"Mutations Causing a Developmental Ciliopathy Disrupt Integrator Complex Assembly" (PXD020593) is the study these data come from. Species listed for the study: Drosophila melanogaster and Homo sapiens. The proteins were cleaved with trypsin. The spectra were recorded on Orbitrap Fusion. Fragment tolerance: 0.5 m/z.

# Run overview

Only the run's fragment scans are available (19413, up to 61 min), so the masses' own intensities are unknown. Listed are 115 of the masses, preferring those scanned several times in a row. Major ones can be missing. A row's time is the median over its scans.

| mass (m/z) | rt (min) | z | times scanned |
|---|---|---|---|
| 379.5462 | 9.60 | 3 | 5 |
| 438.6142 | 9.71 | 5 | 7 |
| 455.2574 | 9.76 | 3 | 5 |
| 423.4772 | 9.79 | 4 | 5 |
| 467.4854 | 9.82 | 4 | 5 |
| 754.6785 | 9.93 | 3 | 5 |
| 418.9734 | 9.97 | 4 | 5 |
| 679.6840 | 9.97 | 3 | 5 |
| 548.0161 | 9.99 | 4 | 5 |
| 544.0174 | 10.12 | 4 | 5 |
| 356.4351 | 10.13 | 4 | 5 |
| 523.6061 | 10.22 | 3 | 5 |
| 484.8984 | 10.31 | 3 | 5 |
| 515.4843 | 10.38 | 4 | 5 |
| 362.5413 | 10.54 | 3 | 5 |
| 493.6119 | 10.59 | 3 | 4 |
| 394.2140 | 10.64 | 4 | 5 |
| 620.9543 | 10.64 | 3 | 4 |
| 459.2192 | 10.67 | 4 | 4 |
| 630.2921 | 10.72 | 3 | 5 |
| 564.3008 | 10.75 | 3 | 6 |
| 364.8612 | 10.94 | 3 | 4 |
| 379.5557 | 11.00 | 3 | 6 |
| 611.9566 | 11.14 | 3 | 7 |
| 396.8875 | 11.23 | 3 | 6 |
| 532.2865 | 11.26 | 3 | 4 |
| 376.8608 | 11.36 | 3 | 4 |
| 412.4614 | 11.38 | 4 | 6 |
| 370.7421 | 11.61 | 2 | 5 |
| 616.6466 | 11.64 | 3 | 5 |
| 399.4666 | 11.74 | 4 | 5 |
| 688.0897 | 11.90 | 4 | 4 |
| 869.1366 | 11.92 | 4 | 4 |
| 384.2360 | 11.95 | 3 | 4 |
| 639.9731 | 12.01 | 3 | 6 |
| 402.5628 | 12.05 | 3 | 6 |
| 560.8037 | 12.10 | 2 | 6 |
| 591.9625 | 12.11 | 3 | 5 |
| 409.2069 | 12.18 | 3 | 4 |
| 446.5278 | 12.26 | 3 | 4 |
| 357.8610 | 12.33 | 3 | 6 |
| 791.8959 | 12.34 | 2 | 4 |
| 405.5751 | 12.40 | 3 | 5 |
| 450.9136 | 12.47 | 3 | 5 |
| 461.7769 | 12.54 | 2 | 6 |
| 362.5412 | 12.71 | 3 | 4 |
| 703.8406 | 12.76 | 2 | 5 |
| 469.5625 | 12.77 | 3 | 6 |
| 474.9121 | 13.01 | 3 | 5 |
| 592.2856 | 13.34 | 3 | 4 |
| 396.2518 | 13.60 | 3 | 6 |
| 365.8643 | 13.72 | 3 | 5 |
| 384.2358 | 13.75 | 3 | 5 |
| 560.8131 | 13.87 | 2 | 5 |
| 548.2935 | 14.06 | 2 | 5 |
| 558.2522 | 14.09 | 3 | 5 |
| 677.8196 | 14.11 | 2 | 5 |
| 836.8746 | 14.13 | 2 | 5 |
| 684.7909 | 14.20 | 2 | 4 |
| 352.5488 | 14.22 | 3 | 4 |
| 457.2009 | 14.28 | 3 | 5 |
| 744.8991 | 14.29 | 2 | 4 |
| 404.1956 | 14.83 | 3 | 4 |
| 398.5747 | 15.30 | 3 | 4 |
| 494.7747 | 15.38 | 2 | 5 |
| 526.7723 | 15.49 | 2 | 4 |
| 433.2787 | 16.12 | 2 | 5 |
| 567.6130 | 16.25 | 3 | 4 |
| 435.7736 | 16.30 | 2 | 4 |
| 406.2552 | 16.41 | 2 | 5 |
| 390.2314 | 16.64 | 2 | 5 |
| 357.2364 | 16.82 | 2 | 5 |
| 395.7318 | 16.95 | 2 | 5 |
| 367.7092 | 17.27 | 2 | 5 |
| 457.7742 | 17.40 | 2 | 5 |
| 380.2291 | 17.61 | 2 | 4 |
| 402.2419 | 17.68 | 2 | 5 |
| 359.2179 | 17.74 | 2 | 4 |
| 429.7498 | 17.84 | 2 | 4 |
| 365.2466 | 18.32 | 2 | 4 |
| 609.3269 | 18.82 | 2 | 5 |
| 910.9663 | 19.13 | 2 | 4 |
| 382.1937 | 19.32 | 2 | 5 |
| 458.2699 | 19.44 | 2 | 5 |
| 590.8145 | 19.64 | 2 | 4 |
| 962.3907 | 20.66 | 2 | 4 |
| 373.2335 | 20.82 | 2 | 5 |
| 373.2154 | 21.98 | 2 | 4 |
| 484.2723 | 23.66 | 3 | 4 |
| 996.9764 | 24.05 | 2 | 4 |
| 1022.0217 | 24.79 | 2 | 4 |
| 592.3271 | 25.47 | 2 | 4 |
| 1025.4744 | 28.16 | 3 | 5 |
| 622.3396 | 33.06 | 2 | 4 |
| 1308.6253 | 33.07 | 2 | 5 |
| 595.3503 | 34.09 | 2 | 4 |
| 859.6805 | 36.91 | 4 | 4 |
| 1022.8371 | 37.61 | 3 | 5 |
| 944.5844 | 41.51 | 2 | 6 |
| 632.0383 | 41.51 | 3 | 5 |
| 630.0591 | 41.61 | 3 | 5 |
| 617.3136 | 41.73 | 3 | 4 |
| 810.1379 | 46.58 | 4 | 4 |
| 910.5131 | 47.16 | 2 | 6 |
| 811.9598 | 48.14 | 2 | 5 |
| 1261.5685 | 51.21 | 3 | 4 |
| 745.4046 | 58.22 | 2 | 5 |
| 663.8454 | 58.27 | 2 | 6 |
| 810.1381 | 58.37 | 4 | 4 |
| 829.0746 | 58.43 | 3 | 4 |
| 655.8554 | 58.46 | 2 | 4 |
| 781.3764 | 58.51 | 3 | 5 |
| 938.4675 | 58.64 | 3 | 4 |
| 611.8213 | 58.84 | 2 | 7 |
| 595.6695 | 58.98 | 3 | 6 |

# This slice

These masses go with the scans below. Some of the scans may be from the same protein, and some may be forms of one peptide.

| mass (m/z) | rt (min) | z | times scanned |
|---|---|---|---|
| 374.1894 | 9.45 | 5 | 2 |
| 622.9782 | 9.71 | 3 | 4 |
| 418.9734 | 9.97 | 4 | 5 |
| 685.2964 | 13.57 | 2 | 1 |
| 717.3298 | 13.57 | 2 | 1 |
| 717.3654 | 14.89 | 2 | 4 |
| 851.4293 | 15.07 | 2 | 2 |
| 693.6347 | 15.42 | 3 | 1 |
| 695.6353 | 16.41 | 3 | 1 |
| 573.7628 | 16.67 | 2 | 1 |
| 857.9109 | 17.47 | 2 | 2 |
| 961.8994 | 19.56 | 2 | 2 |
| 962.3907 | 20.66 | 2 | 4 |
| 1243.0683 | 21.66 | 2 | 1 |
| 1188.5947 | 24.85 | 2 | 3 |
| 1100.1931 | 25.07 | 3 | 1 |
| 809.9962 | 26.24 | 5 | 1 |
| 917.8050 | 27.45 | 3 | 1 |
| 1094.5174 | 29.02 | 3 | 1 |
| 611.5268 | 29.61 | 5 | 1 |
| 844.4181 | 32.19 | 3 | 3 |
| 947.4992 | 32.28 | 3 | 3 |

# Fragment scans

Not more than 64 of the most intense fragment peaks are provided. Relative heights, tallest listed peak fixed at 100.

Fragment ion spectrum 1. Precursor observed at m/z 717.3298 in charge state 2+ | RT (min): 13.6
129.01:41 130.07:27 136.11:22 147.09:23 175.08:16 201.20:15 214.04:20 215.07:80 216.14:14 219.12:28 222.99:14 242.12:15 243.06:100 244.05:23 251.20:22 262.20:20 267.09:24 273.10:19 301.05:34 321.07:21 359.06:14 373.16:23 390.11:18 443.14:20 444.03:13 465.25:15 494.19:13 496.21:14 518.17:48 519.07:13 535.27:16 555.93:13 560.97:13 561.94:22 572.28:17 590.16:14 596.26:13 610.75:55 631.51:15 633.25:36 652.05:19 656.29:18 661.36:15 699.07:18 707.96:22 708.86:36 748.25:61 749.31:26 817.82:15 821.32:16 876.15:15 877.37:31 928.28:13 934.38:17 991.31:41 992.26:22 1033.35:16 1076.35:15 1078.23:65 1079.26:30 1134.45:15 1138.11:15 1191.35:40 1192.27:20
Peptide candidates:
- IELSNEN(deam)DQQSR	98%
Protein: Eukaryotic initiation factor 4B (eIF4B, Q7PLL3)
Fragment matches: {"243.06": "b2", "215.07": "a2", "1078.23": "y9", "748.25": "y6", "518.17": "y4", "991.31": "y8", "1191.35": "y10", "633.25": "y5", "877.37": "y7", "1079.26": "y9 M+1", "749.31": "y6 M+1", "992.26": "y8 M+1", "1192.27": "y10 M+1", "262.20": "y2", "443.14": "b4", "390.11": "y3", "175.08": "y1", "496.21": "y8++", "596.26": "y10++", "519.07": "y4 M+1"}

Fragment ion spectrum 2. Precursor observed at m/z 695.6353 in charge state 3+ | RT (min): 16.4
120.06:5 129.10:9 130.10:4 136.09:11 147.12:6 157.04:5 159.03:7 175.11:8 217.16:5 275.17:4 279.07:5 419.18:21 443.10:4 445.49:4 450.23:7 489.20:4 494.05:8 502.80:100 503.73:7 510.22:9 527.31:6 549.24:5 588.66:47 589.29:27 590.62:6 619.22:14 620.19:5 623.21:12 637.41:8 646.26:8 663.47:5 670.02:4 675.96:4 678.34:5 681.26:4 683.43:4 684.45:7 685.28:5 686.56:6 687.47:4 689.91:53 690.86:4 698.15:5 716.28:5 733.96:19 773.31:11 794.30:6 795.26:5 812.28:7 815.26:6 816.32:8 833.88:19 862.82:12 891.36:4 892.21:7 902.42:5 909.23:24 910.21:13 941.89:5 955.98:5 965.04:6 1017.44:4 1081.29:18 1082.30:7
Peptide candidates:
- RFDGFGNN(deam)GDNRDSGNWR	98%
Protein: Eukaryotic initiation factor 4B (eIF4B, Q7PLL3)
Fragment matches: {"502.80": "y8++", "689.91": "parent-H2O+++", "588.66": "y10++", "909.23": "b8", "419.18": "b3", "833.88": "y15++", "733.96": "b13++", "1081.29": "b10", "619.22": "y5", "910.21": "b8 M+1", "623.21": "b5", "862.82": "b16++", "129.10": "a1", "175.11": "y1", "646.26": "y11++", "159.03": "imm W", "1082.30": "b10 M+1", "965.04": "y17++", "794.30": "b7", "620.19": "y5 M+1", "120.06": "imm F", "716.28": "y6-H2O", "157.04": "y1-H2O"}

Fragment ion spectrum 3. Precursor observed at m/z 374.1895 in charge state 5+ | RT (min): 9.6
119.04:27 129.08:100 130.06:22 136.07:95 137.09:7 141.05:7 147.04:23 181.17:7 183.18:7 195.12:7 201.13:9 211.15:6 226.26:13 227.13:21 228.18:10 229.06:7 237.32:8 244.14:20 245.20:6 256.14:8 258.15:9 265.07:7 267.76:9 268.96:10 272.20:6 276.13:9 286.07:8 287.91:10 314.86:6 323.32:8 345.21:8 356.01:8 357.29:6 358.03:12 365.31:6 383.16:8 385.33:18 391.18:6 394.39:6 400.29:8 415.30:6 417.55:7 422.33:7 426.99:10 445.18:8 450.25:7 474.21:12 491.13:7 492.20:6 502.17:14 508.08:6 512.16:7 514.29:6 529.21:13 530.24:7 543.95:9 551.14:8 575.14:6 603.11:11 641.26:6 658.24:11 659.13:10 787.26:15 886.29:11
Peptide candidates:
- YSREETSKVEEERPK	99%
Protein: Eukaryotic initiation factor 4B (eIF4B, Q7PLL3)
Fragment matches: {"129.08": "y1-H2O", "136.07": "imm Y", "147.04": "y1", "227.13": "y2-NH3", "244.14": "y2", "787.26": "y6", "529.21": "y4", "886.29": "y7", "658.24": "y5", "426.99": "b7++", "383.16": "y3-NH3", "400.29": "y3", "551.14": "y9++", "491.13": "b8++", "265.07": "y4++", "512.16": "y4-NH3", "641.26": "y5-NH3"}

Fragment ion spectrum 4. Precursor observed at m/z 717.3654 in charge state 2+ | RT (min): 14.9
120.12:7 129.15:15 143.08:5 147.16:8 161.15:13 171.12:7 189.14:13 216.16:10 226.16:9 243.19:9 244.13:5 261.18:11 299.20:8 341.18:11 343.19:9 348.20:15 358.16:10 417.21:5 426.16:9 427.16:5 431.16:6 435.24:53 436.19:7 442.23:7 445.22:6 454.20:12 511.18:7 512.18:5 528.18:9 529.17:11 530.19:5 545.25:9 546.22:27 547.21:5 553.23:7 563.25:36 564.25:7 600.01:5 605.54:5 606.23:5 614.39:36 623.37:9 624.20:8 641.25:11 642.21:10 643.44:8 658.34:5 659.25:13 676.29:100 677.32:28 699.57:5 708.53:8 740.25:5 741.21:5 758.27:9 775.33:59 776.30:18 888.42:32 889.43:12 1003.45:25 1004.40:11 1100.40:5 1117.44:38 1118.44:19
Peptide candidates:
- TSQNDLVLQSSNK	99%
Protein: Eukaryotic initiation factor 4B (eIF4B, Q7PLL3)
Fragment matches: {"676.29": "y6", "775.33": "y7", "435.24": "y4", "1117.44": "y10", "614.39": "y11-H2O++", "563.25": "y5", "888.42": "y8", "677.32": "y6 M+1", "546.22": "b5", "1003.45": "y9", "1118.44": "y10 M+1", "776.30": "y7 M+1", "348.20": "y3", "129.15": "y1-H2O", "161.15": "a2", "189.14": "b2", "659.25": "b6", "889.43": "y8 M+1", "529.17": "b5-NH3", "261.18": "y2", "641.25": "b6-H2O", "1004.40": "y9 M+1", "623.37": "y11++", "528.18": "b5-H2O", "243.19": "y2-H2O", "758.27": "b7", "545.25": "y5-H2O", "708.53": "parent-H2O++", "147.16": "y1", "299.20": "b3-H2O", "564.25": "y5 M+1", "436.19": "y4 M+1", "171.12": "b2-H2O", "431.16": "b4", "658.34": "y6-H2O", "740.25": "b7-H2O", "1100.40": "y10-NH3", "417.21": "y4-H2O", "530.19": "b5-NH3 M+1", "547.21": "b5 M+1"}

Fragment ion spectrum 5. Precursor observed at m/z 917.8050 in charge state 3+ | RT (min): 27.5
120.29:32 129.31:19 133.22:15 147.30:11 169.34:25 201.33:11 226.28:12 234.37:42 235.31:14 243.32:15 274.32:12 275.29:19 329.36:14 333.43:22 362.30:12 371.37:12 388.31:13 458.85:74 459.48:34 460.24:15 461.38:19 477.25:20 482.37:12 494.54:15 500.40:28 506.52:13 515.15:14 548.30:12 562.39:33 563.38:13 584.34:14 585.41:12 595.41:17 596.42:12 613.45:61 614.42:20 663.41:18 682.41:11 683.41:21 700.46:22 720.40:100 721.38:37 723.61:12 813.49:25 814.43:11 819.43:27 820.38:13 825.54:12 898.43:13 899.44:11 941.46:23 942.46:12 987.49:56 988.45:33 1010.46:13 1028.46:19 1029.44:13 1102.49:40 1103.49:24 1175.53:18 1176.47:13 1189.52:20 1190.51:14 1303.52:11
Peptide candidates:
- NKGTVISLQSFLC(cam)NSDAPVGTTQVSK	99%
Protein: Eukaryotic initiation factor 4B (eIF4B, Q7PLL3)
Fragment matches: {"720.40": "y7", "458.85": "y9++", "613.45": "b6", "987.49": "y10", "234.37": "y2", "1102.49": "y11", "721.38": "y7 M+1", "562.39": "y5", "988.45": "y10 M+1", "120.29": "imm F", "500.40": "b5", "819.43": "y8", "813.49": "b8", "1103.49": "y11 M+1", "941.46": "b9", "333.43": "y3", "700.46": "b7", "683.41": "b7-NH3", "1189.52": "y12", "614.42": "b6 M+1", "461.38": "y4", "1028.46": "b10", "1175.53": "b11", "663.41": "y6", "595.41": "b6-H2O or y12++", "494.54": "y10++", "243.32": "b2", "1190.51": "y12 M+1", "515.15": "b10++", "820.38": "y8 M+1", "563.38": "y5 M+1", "1029.44": "b10 M+1", "898.43": "y9-H2O", "942.46": "b9 M+1", "482.37": "b5-H2O", "825.54": "b15++", "147.30": "y1", "1303.52": "b25++ or y13", "814.43": "b8 M+1", "682.41": "b7-H2O", "201.33": "b4++"}

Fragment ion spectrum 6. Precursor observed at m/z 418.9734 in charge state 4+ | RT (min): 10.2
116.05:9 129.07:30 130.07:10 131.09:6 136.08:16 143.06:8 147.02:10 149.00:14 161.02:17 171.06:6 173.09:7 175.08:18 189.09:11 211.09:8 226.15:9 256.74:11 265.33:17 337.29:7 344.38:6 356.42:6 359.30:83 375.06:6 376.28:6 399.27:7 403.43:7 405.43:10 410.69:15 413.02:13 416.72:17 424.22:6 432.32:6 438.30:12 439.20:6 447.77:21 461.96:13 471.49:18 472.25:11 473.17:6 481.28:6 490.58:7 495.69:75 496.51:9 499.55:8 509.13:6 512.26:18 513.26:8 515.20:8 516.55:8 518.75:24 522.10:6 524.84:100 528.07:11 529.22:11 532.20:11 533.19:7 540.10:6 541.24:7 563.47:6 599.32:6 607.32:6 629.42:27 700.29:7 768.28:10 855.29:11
Peptide candidates:
- TSARPQSIDTSPTRR	99%
Protein: Eukaryotic initiation factor 4B (eIF4B, Q7PLL3)
Fragment matches: {"524.84": "y14+++", "359.30": "y6++", "495.69": "y13+++", "629.42": "y11++", "175.08": "y1", "512.26": "y4-NH3", "416.72": "y7++", "161.02": "a2", "265.33": "y4++", "189.09": "b2", "399.27": "b4-NH3", "432.32": "y3", "599.32": "y5-NH3", "171.06": "b2-H2O"}

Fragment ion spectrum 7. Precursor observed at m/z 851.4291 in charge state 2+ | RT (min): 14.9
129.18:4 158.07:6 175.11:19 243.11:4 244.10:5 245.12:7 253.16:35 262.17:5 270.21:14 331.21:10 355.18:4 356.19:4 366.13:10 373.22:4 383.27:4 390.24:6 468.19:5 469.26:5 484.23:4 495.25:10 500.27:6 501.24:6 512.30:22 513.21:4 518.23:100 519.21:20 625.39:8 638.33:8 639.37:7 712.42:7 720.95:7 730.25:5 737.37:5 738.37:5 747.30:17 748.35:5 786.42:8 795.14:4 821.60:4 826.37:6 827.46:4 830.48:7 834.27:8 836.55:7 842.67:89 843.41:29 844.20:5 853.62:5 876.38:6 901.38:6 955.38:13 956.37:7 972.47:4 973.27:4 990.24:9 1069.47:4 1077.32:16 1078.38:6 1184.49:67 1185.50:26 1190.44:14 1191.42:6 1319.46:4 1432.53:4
Relative to scan 1, this peptide measures about 268.20 Da heavier. Shared peaks include scan 1's y1, y2, y3 and y4.
Peptide candidates:
- IRIELSNENDQQSR	99%
Protein: Eukaryotic initiation factor 4B (eIF4B, Q7PLL3)
Fragment matches: {"518.23": "y4", "842.67": "parent-H2O++", "1184.49": "b10", "253.16": "b2-NH3", "843.41": "parent-NH3++", "1185.50": "b10 M+1", "512.30": "b4", "519.21": "y4 M+1", "175.11": "y1", "747.30": "y6", "1077.32": "y9", "270.21": "b2", "1190.44": "y10", "955.38": "b8", "366.13": "b3-NH3", "495.25": "b4-NH3", "990.24": "y8", "625.39": "b5", "712.42": "b6", "956.37": "b8 M+1", "245.12": "y2-NH3", "1078.38": "y9 M+1", "1191.42": "y10 M+1", "876.38": "y7", "500.27": "y4-H2O", "158.07": "y1-NH3", "826.37": "b7", "390.24": "y3", "244.10": "y2-H2O", "748.35": "y6 M+1", "262.17": "y2", "730.25": "y6-NH3", "1069.47": "b9", "484.23": "a4", "355.18": "a3", "383.27": "b3", "513.21": "b4 M+1", "973.27": "y8-NH3", "373.22": "y3-NH3", "1319.46": "y11", "972.47": "y8-H2O", "827.46": "b7 M+1"}

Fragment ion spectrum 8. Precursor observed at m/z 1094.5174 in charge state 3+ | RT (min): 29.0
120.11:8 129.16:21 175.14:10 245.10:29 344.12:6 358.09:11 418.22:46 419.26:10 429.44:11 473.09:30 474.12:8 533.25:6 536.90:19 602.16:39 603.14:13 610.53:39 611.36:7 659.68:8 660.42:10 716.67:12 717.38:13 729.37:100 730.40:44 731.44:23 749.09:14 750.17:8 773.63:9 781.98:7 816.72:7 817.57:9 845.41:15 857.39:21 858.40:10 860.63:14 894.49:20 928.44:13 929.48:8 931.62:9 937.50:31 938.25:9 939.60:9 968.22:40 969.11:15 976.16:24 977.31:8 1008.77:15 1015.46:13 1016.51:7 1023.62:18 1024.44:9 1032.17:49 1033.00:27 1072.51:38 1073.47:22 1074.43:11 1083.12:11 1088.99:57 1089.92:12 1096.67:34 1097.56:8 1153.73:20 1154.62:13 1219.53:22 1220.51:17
Peptide candidates:
- C(pyrocam)DVDEFNLDKQGGTSSLNVFGSAKPVDTAAR	70%
Protein: Eukaryotic initiation factor 4B (eIF4B, Q7PLL3), if the peptide is right
Fragment matches: {"729.37": "y7", "1032.17": "y21++ or b19++", "418.22": "y4", "730.40": "y7 M+1", "968.22": "y20++", "602.16": "b5", "610.53": "y12++ or b10++", "1072.51": "y11", "937.50": "y27+++", "473.09": "b4", "1073.47": "y11 M+1", "1219.53": "y12 or b10", "857.39": "y8", "1153.73": "y23++", "536.90": "y11++", "1008.77": "y29+++", "860.63": "y17++", "749.09": "b6", "928.44": "y9", "1015.46": "y10", "603.14": "b5 M+1", "358.09": "b3", "429.44": "y8++", "175.14": "y1", "858.40": "y8 M+1", "419.26": "y4 M+1", "939.60": "y19++", "773.63": "y15++", "929.48": "y9 M+1", "750.17": "b6 M+1", "474.12": "b4 M+1", "120.11": "imm F", "781.98": "b14++", "1016.51": "y10 M+1", "533.25": "y5"}

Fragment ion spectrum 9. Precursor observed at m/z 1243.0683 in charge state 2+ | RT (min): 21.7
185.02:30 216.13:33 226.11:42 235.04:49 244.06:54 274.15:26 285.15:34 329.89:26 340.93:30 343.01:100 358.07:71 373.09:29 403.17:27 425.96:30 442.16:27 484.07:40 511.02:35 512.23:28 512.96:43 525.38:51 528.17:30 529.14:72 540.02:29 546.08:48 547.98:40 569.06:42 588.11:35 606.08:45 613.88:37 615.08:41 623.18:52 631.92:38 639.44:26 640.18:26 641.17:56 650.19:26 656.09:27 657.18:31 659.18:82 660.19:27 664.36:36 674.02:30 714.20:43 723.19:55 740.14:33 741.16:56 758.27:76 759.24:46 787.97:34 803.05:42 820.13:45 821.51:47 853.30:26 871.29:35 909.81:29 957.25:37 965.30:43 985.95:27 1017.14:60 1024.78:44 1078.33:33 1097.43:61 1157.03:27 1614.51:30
Compared with scan 4, this peptide measures about 1051.41 Da heavier. The peaks in common include that scan's b5, b6 and b7. Shifted by that mass: that scan's y5 to 1614.51 (y15 here).
Peptide candidates:
- TSQNDLVLQSSNKYSGLDNEGSE	90%
Protein: Eukaryotic initiation factor 4B (eIF4B, Q7PLL3)
Fragment matches: {"659.18": "b6", "758.27": "b7", "1097.43": "b20++", "641.17": "b6-H2O", "235.04": "y2", "546.08": "b5", "759.24": "b7 M+1", "820.13": "y8", "871.29": "b8", "657.18": "y12++", "1614.51": "y15", "528.17": "b5-H2O", "403.17": "a4", "660.19": "b6 M+1", "853.30": "b8-H2O", "650.19": "y6"}

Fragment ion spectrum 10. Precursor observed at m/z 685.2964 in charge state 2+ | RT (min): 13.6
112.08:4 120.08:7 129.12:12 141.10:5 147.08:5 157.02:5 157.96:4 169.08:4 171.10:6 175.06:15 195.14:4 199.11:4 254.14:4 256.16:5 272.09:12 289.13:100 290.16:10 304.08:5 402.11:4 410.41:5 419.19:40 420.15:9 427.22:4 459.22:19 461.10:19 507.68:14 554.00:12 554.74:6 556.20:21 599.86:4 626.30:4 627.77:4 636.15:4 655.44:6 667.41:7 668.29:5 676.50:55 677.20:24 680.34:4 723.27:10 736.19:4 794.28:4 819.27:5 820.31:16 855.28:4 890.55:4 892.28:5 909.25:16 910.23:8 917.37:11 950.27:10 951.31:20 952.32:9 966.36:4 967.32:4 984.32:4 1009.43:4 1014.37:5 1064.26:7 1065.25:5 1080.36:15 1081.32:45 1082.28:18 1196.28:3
Against scan 2, the neutral mass is about 715.31 Da lighter. Recurring here: scan 2's b3, b7, b8, b10 and y1.
Peptide candidates:
- RFDGFGNN(deam)GDNR	99%
Protein: Eukaryotic initiation factor 4B (eIF4B, Q7PLL3)
Fragment matches: {"289.13": "y2", "676.50": "parent-H2O++", "1081.32": "b10", "419.19": "b3", "677.20": "parent-NH3++", "951.31": "y9", "459.22": "b4-NH3", "461.10": "y4", "1082.28": "b10 M+1", "909.25": "b8", "175.06": "y1", "129.12": "a1", "272.09": "y2-NH3", "420.15": "b3 M+1", "952.32": "y9 M+1", "910.23": "b8 M+1", "1064.26": "b10-NH3", "120.08": "imm F", "157.02": "y1-H2O", "304.08": "b2", "892.28": "b8-NH3", "1065.25": "b10-NH3 M+1", "402.11": "b3-NH3", "680.34": "b6", "794.28": "b7", "966.36": "b9"}

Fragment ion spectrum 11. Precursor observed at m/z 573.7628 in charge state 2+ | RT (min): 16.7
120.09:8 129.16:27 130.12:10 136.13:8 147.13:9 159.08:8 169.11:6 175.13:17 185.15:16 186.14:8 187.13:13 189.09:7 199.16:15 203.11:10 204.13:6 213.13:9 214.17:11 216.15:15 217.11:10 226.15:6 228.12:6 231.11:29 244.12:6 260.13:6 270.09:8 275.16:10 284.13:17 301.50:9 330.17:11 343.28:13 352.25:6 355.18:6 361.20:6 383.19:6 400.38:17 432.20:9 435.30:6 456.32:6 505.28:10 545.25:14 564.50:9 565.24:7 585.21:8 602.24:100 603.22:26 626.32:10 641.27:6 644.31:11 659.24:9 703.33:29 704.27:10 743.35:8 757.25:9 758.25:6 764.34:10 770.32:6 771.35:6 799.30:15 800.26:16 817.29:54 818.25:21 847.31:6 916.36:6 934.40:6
Peptide candidates:
- DDVNTPGSWR	99%
Protein: Eukaryotic initiation factor 4B (eIF4B, Q7PLL3)
Fragment matches: {"602.24": "y5", "817.29": "y7", "231.11": "b2", "703.33": "y6", "603.22": "y5 M+1", "818.25": "y7 M+1", "175.13": "y1", "545.25": "b5", "343.28": "y2-H2O or y6-H2O++", "330.17": "b3", "203.11": "a2", "704.27": "y6 M+1", "505.28": "y4", "213.13": "b2-H2O", "159.08": "imm W", "585.21": "y5-NH3", "916.36": "y8", "361.20": "y2", "352.25": "y6++"}

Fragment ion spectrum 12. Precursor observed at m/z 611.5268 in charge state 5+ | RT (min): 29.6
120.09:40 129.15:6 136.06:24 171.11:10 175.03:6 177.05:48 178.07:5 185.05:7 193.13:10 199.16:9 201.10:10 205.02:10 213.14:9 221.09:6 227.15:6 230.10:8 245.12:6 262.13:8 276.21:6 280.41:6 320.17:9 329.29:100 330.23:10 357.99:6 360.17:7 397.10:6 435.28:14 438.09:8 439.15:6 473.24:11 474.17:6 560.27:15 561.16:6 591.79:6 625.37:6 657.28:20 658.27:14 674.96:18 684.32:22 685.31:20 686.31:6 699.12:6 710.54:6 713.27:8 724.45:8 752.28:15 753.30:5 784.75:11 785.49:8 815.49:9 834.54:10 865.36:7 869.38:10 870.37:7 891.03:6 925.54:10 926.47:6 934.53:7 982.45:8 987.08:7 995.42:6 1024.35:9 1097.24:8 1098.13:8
Peptide candidates:
- GFGYVELENREDLIHVLSLPDPSIKGR	90%
Protein: Eukaryotic initiation factor 4B (eIF4B, Q7PLL3)
Fragment matches: {"329.29": "y6++", "177.05": "a2", "120.09": "imm F", "136.06": "imm Y", "657.28": "y6", "560.27": "y5", "435.28": "y8++", "473.24": "y4", "869.38": "y8", "205.02": "b2", "213.14": "b4++", "982.45": "y9", "262.13": "b3", "360.17": "y3", "870.37": "y8 M+1", "561.16": "y5 M+1", "397.10": "a4", "175.03": "y1"}

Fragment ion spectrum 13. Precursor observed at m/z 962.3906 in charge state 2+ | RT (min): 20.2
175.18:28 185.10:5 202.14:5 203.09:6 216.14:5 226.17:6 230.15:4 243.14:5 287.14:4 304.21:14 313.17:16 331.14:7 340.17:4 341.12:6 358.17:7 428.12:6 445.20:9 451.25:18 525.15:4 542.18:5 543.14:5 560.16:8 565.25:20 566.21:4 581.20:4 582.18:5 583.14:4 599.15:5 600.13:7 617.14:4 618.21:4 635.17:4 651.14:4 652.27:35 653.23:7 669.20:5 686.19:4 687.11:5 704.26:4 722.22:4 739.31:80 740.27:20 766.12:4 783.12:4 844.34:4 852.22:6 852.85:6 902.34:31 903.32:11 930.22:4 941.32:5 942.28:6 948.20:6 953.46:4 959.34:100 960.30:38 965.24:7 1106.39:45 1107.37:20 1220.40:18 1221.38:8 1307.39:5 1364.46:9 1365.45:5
Peptide candidates:
- DSQNN(deam)GSNFGYSSNFER	98%
Protein: Eukaryotic initiation factor 4B (eIF4B, Q7PLL3)
Fragment matches: {"959.34": "y8", "739.31": "y6", "1106.39": "y9", "960.30": "y8 M+1", "652.27": "y5", "902.34": "y7", "175.18": "y1", "740.27": "y6 M+1", "565.25": "y4", "1107.37": "y9 M+1", "1220.40": "y10", "451.25": "y3", "313.17": "b3-H2O", "304.21": "y2", "903.32": "y7 M+1", "445.20": "b4", "1364.46": "y12", "1221.38": "y10 M+1", "560.16": "b5", "331.14": "b3", "600.13": "b6-NH3", "965.24": "b9", "653.23": "y5 M+1", "203.09": "b2", "428.12": "b4-NH3", "942.28": "y8-NH3", "948.20": "b9-NH3", "543.14": "b5-NH3", "185.10": "b2-H2O", "1307.39": "y11", "542.18": "b5-H2O", "687.11": "b7-NH3", "941.32": "y8-H2O", "599.15": "b6-H2O", "1365.45": "y12 M+1", "635.17": "y5-NH3", "617.14": "b6", "953.46": "parent-H2O++", "566.21": "y4 M+1", "722.22": "y6-NH3", "686.19": "b7-H2O", "287.14": "y2-NH3", "704.26": "b7"}

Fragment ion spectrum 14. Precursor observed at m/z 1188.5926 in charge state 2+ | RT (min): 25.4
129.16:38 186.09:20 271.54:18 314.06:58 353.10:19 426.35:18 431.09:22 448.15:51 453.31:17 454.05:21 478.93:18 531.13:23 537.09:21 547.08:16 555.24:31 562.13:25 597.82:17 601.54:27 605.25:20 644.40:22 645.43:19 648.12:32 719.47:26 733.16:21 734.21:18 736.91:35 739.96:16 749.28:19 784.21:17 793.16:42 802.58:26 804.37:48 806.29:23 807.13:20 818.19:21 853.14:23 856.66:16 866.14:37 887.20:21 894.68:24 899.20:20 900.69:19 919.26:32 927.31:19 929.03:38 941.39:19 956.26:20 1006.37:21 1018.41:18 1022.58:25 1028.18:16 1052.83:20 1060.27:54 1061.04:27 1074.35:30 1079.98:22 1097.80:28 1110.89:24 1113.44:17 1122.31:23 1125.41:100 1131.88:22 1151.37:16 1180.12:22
Peptide candidates:
- LAELQVDKN(deam)DNESLSATVSWR	35%
- LAELQVDKNDNESLSATVSWR as its M+1 isotope	30%
- LAELQVDKNDN(deam)ESLSATVSWR	25%
Protein: Eukaryotic initiation factor 4B (eIF4B, Q7PLL3)
Fragment matches, taking the likeliest candidate: {"314.06": "b3", "448.15": "y3", "804.37": "y14++", "648.12": "y5", "919.26": "y8", "555.24": "b5", "806.29": "y7", "431.09": "y3-NH3", "1006.37": "y9", "547.08": "y4"}

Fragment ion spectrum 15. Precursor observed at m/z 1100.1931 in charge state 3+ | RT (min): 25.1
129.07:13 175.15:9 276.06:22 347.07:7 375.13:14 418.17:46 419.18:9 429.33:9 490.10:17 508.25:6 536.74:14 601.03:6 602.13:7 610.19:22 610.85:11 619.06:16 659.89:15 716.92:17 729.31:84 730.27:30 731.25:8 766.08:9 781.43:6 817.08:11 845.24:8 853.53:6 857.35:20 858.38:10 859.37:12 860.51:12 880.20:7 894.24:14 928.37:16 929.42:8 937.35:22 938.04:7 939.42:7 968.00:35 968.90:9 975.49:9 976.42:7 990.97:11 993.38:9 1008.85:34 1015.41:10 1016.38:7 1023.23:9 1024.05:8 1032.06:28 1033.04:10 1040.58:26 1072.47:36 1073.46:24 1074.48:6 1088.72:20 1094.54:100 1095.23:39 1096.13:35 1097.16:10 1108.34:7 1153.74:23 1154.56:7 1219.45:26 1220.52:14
Peptide candidates:
- C(cam)DVDEFNLDKQGGTSSLNVFGSAKPVDTAAR	99%
Protein: Eukaryotic initiation factor 4B (eIF4B, Q7PLL3)
Fragment matches: {"1094.54": "parent-H2O+++", "729.31": "y7", "418.17": "y4", "1072.47": "y11", "968.00": "y20++", "1008.85": "y29+++", "730.27": "y7 M+1", "1040.58": "b19++", "1219.45": "y12 or b10-NH3", "1073.46": "y11 M+1", "1153.74": "y23++", "937.35": "y27+++", "276.06": "b2", "857.35": "y8", "716.92": "y14++", "490.10": "b4", "619.06": "b5", "928.37": "y9", "659.89": "y13++", "375.13": "b3", "894.24": "y26+++", "536.74": "y11++", "860.51": "y17++", "817.08": "y16++", "990.97": "b18++", "1015.41": "y10", "858.38": "y8 M+1", "429.33": "y8++", "975.49": "y28+++ or b8-H2O", "419.18": "y4 M+1", "766.08": "b6", "993.38": "b8", "175.15": "y1", "929.42": "y9 M+1", "845.24": "y25+++", "939.42": "y19++", "1016.38": "y10 M+1", "347.07": "a3", "880.20": "b7", "1108.34": "b9", "508.25": "y10++", "601.03": "b5-H2O"}

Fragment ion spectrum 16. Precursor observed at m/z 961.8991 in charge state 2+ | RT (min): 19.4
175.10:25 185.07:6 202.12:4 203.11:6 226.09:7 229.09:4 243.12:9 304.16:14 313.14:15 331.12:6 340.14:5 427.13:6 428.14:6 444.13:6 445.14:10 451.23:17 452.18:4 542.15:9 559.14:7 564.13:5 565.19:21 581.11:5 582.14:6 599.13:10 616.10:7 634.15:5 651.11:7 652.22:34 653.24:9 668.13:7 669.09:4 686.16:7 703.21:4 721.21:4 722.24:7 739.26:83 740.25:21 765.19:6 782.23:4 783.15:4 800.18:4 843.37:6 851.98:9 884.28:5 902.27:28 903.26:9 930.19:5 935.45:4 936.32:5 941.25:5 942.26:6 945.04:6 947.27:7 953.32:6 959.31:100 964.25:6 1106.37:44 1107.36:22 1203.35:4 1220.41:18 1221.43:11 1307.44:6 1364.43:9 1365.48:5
Compared with scan 13, this peptide measures about 0.98 Da lighter. Shared peaks include that scan's y5, y6, y7, y8, y9, y10, y11 and y12.
Peptide candidates:
- DSQNNGSNFGYSSNFER	99%
Protein: Eukaryotic initiation factor 4B (eIF4B, Q7PLL3)
Fragment matches: {"959.31": "y8", "739.26": "y6", "1106.37": "y9", "652.22": "y5", "902.27": "y7", "175.10": "y1", "1107.36": "y9 M+1", "740.25": "y6 M+1", "565.19": "y4", "1220.41": "y10", "451.23": "y3", "313.14": "b3-H2O", "304.16": "y2", "1221.43": "y10 M+1", "445.14": "b4", "599.13": "b6-NH3", "903.26": "y7 M+1", "851.98": "y15-H2O++", "1364.43": "y12", "542.15": "b5-NH3", "653.24": "y5 M+1", "559.14": "b5", "616.10": "b6", "947.27": "b9-NH3", "686.16": "b7-NH3", "722.24": "y6-NH3", "331.12": "b3", "1307.44": "y11", "203.11": "b2", "964.25": "b9", "942.26": "y8-NH3", "428.14": "b4-NH3", "427.13": "b4-H2O", "185.07": "b2-H2O", "941.25": "y8-H2O", "634.15": "y5-H2O", "1365.48": "y12 M+1", "936.32": "a9", "884.28": "y7-H2O", "452.18": "y3 M+1", "703.21": "b7", "721.21": "y6-H2O", "1203.35": "y10-NH3", "800.18": "b8-NH3"}

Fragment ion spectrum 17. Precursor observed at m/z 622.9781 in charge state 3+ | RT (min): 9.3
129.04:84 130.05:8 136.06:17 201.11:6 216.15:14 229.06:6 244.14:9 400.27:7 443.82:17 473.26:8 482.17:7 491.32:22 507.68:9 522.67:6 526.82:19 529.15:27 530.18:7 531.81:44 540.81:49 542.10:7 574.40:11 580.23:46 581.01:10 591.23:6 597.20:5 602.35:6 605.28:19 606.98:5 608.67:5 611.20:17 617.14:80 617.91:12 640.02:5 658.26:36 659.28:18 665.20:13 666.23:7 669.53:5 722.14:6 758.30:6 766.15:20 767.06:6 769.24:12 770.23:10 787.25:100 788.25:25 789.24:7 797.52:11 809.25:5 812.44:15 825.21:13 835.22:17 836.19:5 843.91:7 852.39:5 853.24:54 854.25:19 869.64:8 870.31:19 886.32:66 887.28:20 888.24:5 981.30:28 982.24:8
Same neutral mass as scan 3, in a different charge state and at about the same time. Recurring here: scan 3's b8++, y2, y3, y4, y5, y6 and y7.
Peptide candidates:
- YSREETSKVEEERPK	99%
Protein: Eukaryotic initiation factor 4B (eIF4B, Q7PLL3)
Fragment matches: {"787.25": "y6", "129.04": "y1-H2O", "617.14": "parent-H2O+++", "886.32": "y7", "853.24": "b7", "540.81": "b9++", "531.81": "b9-H2O++", "658.26": "y5", "981.30": "b8", "529.15": "y4", "788.25": "y6 M+1", "491.32": "b8++", "887.28": "y7 M+1", "766.15": "b6", "605.28": "b10++", "854.25": "b7 M+1", "659.28": "y5 M+1", "443.82": "y7++", "835.22": "b7-H2O", "812.44": "b13++", "665.20": "b5", "769.24": "y6-H2O", "574.40": "b14+++", "507.68": "y8++", "244.14": "y2", "982.24": "b8 M+1", "530.18": "y4 M+1", "400.27": "y3", "767.06": "b6 M+1", "809.25": "y13++"}

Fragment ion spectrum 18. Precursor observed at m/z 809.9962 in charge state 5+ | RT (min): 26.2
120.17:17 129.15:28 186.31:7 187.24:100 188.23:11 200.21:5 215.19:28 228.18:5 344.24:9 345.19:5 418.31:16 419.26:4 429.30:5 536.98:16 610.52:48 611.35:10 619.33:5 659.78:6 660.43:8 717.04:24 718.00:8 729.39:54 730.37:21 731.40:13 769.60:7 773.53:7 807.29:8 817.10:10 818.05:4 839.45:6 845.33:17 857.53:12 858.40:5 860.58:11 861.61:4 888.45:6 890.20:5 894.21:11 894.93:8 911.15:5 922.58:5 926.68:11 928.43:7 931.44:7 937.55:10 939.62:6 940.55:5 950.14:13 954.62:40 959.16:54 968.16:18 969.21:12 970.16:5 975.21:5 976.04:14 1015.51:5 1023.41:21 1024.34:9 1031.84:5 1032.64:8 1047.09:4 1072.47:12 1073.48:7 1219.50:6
Compared with scan 15, the neutral mass is about 747.39 Da heavier. Recurring here: that scan's y13++, y14++, y16++, y17++, y19++, y20++, y25+++ and y26+++. Moved by the same mass: scan 15's b2 to 1023.41 (b8 here).
Peptide candidates:
- TIEFEKC(cam)DVDEFNLDKQGGTSSLNVFGSAKPVDTAAR	99%
Protein: Eukaryotic initiation factor 4B (eIF4B, Q7PLL3)
Fragment matches: {"187.24": "a2", "959.16": "y20-H2O++", "729.39": "y7", "610.52": "y12++", "215.19": "b2", "717.04": "y14++", "1023.41": "b8", "968.16": "y20++", "845.33": "y25+++", "120.17": "imm F", "536.98": "y11++", "418.31": "y4", "1072.47": "y11", "857.53": "y8", "894.21": "y26+++", "860.58": "y17++", "817.10": "y16++", "344.24": "b3", "1024.34": "b8 M+1", "807.29": "y24+++", "773.53": "y15++", "1073.48": "y11 M+1", "939.62": "y19++", "839.45": "y8-H2O", "659.78": "y13++", "1219.50": "b10-H2O", "858.40": "y8 M+1", "619.33": "b10++", "228.18": "y2-H2O", "1015.51": "y10", "911.15": "y18++", "429.30": "y8++", "419.26": "y4 M+1"}

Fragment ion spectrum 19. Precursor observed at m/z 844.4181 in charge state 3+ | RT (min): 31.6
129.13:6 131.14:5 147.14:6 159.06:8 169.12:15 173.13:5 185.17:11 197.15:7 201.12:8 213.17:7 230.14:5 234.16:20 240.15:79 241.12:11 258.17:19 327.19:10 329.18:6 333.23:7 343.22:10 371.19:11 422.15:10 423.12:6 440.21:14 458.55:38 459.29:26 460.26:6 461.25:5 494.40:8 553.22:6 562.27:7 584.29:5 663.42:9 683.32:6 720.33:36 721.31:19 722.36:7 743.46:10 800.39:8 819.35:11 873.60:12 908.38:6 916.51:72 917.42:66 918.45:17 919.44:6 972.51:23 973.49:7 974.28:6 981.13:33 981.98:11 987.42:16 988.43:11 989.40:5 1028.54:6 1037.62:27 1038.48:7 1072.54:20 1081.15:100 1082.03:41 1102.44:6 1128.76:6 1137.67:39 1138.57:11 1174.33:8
Against scan 5, the neutral mass is about 220.16 Da lighter. Shared peaks include that scan's y1, y2, y3, y5, y7, y8, y10 and y10++.
Peptide candidates:
- GTVISLQSFLC(cam)NSDAPVGTTQVSK plus a sodium ion in place of a proton (+21.982 Da), site not determined	90%
Protein: Eukaryotic initiation factor 4B (eIF4B, Q7PLL3)
Fragment matches: {"1081.15": "y20++", "240.15": "b3-H2O", "916.51": "y9", "1137.67": "y21++", "720.33": "y7", "981.13": "y18++", "1037.62": "y19++", "234.16": "y2", "721.31": "y7 M+1", "258.17": "b3", "987.42": "y10", "440.21": "b5-H2O", "873.60": "y16++", "371.19": "b4", "819.35": "y8", "988.43": "y10 M+1", "343.22": "a4", "743.46": "y14++", "663.42": "y6 or y13++", "494.40": "y10++", "159.06": "b2", "562.27": "y5", "333.23": "y3", "147.14": "y1", "129.13": "y1-H2O", "131.14": "a2", "230.14": "a3"}

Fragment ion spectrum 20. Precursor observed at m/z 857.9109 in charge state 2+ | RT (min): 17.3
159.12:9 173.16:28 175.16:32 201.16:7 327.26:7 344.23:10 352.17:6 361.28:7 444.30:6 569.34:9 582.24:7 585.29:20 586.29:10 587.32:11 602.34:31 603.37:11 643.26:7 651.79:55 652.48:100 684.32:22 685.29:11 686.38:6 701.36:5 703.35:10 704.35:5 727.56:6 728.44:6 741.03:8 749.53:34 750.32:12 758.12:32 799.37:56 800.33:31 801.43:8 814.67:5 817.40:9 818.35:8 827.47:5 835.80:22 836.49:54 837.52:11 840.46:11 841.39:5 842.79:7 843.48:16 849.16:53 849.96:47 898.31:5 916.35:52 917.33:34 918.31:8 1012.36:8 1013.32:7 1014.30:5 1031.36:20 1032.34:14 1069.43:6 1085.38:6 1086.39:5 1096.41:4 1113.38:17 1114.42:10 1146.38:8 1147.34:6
Against scan 11, the neutral mass is about 568.30 Da heavier. Recurring here: that scan's y1, y2, y5, y6, y7 and y8. Moved by the same mass: that scan's b2 to 799.37 (b7 here), b5 to 1113.38 (b10 here).
Peptide candidates:
- SLPDRDDVNTPGSWR	99%
Protein: Eukaryotic initiation factor 4B (eIF4B, Q7PLL3)
Fragment matches: {"799.37": "b7", "651.79": "y11++", "849.16": "parent-H2O++", "916.35": "y8", "917.33": "y8 M+1", "758.12": "y13++", "175.16": "y1", "602.34": "y5", "800.33": "b7 M+1", "173.16": "a2", "684.32": "b6", "585.29": "y5-NH3", "1031.36": "y9", "1113.38": "b10", "1032.34": "y9 M+1", "685.29": "b6 M+1", "603.37": "y5 M+1", "1114.42": "b10 M+1", "586.29": "y5-NH3 M+1", "344.23": "y2-NH3", "703.35": "y6", "817.40": "y7", "569.34": "b5", "159.12": "imm W", "1146.38": "y10", "1012.36": "b9", "201.16": "b2", "361.28": "y2", "1147.34": "y10 M+1", "704.35": "y6 M+1", "814.67": "y14++", "1096.41": "b10-NH3"}

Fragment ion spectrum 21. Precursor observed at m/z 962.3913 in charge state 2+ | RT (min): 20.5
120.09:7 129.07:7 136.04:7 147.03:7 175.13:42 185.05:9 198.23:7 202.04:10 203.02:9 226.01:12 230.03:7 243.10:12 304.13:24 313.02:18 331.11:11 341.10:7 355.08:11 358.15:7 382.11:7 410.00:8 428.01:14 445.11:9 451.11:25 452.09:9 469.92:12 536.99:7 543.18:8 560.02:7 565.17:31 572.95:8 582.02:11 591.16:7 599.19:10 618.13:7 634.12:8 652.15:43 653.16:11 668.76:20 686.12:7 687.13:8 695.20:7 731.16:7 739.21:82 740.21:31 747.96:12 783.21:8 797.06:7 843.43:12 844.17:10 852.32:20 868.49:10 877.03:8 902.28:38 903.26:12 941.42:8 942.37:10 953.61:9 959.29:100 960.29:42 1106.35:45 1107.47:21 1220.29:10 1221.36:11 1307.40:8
The same precursor as scan 13 and at about the same time. Recurring here: that scan's y4, y5, y6, y7, y8, y9, y10 and y11.
Peptide candidates:
- DSQNN(deam)GSNFGYSSNFER	90%
Protein: Eukaryotic initiation factor 4B (eIF4B, Q7PLL3)
Fragment matches: {"959.29": "y8", "739.21": "y6", "1106.35": "y9", "652.15": "y5", "960.29": "y8 M+1", "175.13": "y1", "902.28": "y7", "740.21": "y6 M+1", "565.17": "y4", "451.11": "y3", "304.13": "y2", "1107.47": "y9 M+1", "852.32": "y15-H2O++", "313.02": "b3-H2O", "428.01": "b4-NH3", "903.26": "y7 M+1", "331.11": "b3", "653.16": "y5 M+1", "1220.29": "y10", "599.19": "b6-H2O", "942.37": "y8-NH3", "445.11": "b4", "452.09": "y3 M+1", "185.05": "b2-H2O", "953.61": "parent-H2O++", "634.12": "y5-H2O", "1307.40": "y11", "543.18": "b5-NH3", "687.13": "b7-NH3", "120.09": "imm F", "136.04": "imm Y", "731.16": "y13-H2O++", "560.02": "b5", "686.12": "b7-H2O"}

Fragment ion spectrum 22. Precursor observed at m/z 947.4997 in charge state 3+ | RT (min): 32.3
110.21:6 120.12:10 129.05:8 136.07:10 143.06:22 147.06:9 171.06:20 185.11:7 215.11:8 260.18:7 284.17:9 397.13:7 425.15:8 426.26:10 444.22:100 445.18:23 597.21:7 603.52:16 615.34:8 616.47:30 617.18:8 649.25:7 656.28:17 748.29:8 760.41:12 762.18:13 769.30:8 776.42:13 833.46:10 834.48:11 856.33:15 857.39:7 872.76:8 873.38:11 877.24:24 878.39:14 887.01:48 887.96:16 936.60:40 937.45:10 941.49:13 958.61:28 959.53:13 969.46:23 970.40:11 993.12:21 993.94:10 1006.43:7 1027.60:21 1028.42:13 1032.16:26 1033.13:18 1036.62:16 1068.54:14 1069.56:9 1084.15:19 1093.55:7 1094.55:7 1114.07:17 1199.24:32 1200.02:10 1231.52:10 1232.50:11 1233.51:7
Relative to scan 12, this peptide measures about 213.12 Da lighter. Shifted by that mass: scan 12's y3 to 147.06 (y1 here), y4 to 260.18 (y2 here), y6 to 444.22 (y4 here), y8 to 656.28 (y6 here), y9 to 769.30 (y7 here).
Peptide candidates:
- GFGYVELENREDLIHVLSLPDPSIK	99%
Protein: Eukaryotic initiation factor 4B (eIF4B, Q7PLL3)
Fragment matches: {"444.22": "y4", "887.01": "b15++", "936.60": "b16++", "1199.24": "b21++", "877.24": "b8-H2O", "969.46": "y9", "445.18": "y4 M+1", "1027.60": "b18-H2O++", "993.12": "b17++", "1084.15": "b19-H2O++", "656.28": "y6", "603.52": "y11++", "1036.62": "b18++", "856.33": "y8", "1068.54": "y10", "878.39": "b8-H2O M+1", "762.18": "b13++", "941.49": "parent-H2O+++", "970.40": "y9 M+1", "136.07": "imm Y", "120.12": "imm F", "147.06": "y1", "1069.56": "y10 M+1", "748.29": "b7-H2O", "769.30": "y7", "129.05": "y1-H2O", "425.15": "b4", "397.13": "a4", "1093.55": "b19++", "857.39": "y8 M+1", "260.18": "y2", "649.25": "y17+++"}

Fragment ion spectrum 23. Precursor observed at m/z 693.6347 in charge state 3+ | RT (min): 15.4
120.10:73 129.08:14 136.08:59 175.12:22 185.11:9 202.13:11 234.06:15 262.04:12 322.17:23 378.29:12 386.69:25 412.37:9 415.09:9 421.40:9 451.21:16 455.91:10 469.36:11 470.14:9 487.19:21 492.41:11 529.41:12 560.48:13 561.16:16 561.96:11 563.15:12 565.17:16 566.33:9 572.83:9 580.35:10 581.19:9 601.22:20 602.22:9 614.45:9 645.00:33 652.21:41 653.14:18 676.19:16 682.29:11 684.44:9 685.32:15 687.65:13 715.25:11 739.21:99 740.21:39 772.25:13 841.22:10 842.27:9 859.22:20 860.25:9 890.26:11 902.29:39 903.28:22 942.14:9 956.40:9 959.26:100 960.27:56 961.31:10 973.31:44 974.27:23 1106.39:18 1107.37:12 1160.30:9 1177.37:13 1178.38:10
Compared with scan 16, this peptide measures about 156.10 Da heavier. Shared peaks include scan 16's y1, y3, y4, y5, y6, y7, y8 and y9. Shifted by that mass: scan 16's b4 to 601.22 (b5 here), b5 to 715.25 (b6 here), b6 to 772.25 (b7 here), b7 to 859.22 (b8 here).
Peptide candidates:
- RDSQNNGSNFGYSSNFER	99%
Protein: Eukaryotic initiation factor 4B (eIF4B, Q7PLL3)
Fragment matches: {"959.26": "y8", "739.21": "y6", "120.10": "imm F", "136.08": "imm Y", "960.27": "y8 M+1", "973.31": "b9", "652.21": "y5", "902.29": "y7", "740.21": "y6 M+1", "386.69": "b7++", "974.27": "b9 M+1", "175.12": "y1", "903.28": "y7 M+1", "487.19": "b4 or b9++", "601.22": "b5", "859.22": "b8", "653.14": "y5 M+1", "1106.39": "y9", "565.17": "y4", "451.21": "y3", "561.16": "b10++", "129.08": "a1", "772.25": "b7", "1177.37": "b11", "687.65": "parent-H2O+++", "1107.37": "y9 M+1", "715.25": "b6", "580.35": "b11-H2O++", "841.22": "b8-H2O", "1178.38": "b11 M+1", "602.22": "b5 M+1", "860.25": "b8 M+1"}

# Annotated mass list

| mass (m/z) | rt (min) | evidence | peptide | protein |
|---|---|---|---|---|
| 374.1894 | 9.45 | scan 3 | YSREETSKVEEERPK | eIF4B |
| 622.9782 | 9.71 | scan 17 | YSREETSKVEEERPK | eIF4B |
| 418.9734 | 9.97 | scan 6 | TSARPQSIDTSPTRR | eIF4B |
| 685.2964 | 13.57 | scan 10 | RFDGFGNN(deam)GDNR | eIF4B |
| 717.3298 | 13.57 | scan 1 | IELSNEN(deam)DQQSR | eIF4B |
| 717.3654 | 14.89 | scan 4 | TSQNDLVLQSSNK | eIF4B |
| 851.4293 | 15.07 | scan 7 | IRIELSNENDQQSR | eIF4B |
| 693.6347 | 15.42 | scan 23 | RDSQNNGSNFGYSSNFER | eIF4B |
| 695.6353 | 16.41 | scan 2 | RFDGFGNN(deam)GDNRDSGNWR | eIF4B |
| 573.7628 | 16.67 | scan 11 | DDVNTPGSWR | eIF4B |
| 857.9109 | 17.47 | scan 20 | SLPDRDDVNTPGSWR | eIF4B |
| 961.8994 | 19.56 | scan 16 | DSQNNGSNFGYSSNFER | eIF4B |
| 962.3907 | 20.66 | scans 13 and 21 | DSQNN(deam)GSNFGYSSNFER | eIF4B |
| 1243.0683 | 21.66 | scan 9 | TSQNDLVLQSSNKYSGLDNEGSE | eIF4B |
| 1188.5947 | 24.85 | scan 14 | LAELQVDKN(deam)DNESLSATVSWR (modification uncertain) | eIF4B |
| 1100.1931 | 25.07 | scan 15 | C(cam)DVDEFNLDKQGGTSSLNVFGSAKPVDTAAR | eIF4B |
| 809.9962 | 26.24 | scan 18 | TIEFEKC(cam)DVDEFNLDKQGGTSSLNVFGSAKPVDTAAR | eIF4B |
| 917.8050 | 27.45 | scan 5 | NKGTVISLQSFLC(cam)NSDAPVGTTQVSK | eIF4B |
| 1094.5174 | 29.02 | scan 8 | C(pyrocam)DVDEFNLDKQGGTSSLNVFGSAKPVDTAAR (uncertain) | eIF4B, if the peptide is right |
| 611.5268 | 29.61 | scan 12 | GFGYVELENREDLIHVLSLPDPSIKGR | eIF4B |
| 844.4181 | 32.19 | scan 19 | GTVISLQSFLC(cam)NSDAPVGTTQVSK with a sodium ion in place of a proton (+21.982 Da) (unlocalised) | eIF4B |
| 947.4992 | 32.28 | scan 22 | GFGYVELENREDLIHVLSLPDPSIK | eIF4B |

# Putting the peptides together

- Scans 1, 2, 3, 4, 5, 6, 7, 9, 10, 11, 12, 13, 14, 15, 16, 17, 18, 19, 20, 21, 22 and 23: 19 peptides of Eukaryotic initiation factor 4B (eIF4B, Q7PLL3). These scans cover residues 11-36, 122-148, 150-163, 169-204, 212-241, 261-275, 290-326, 353-373 and 437-459 of its 459 residues. Scan 8 may belong here too.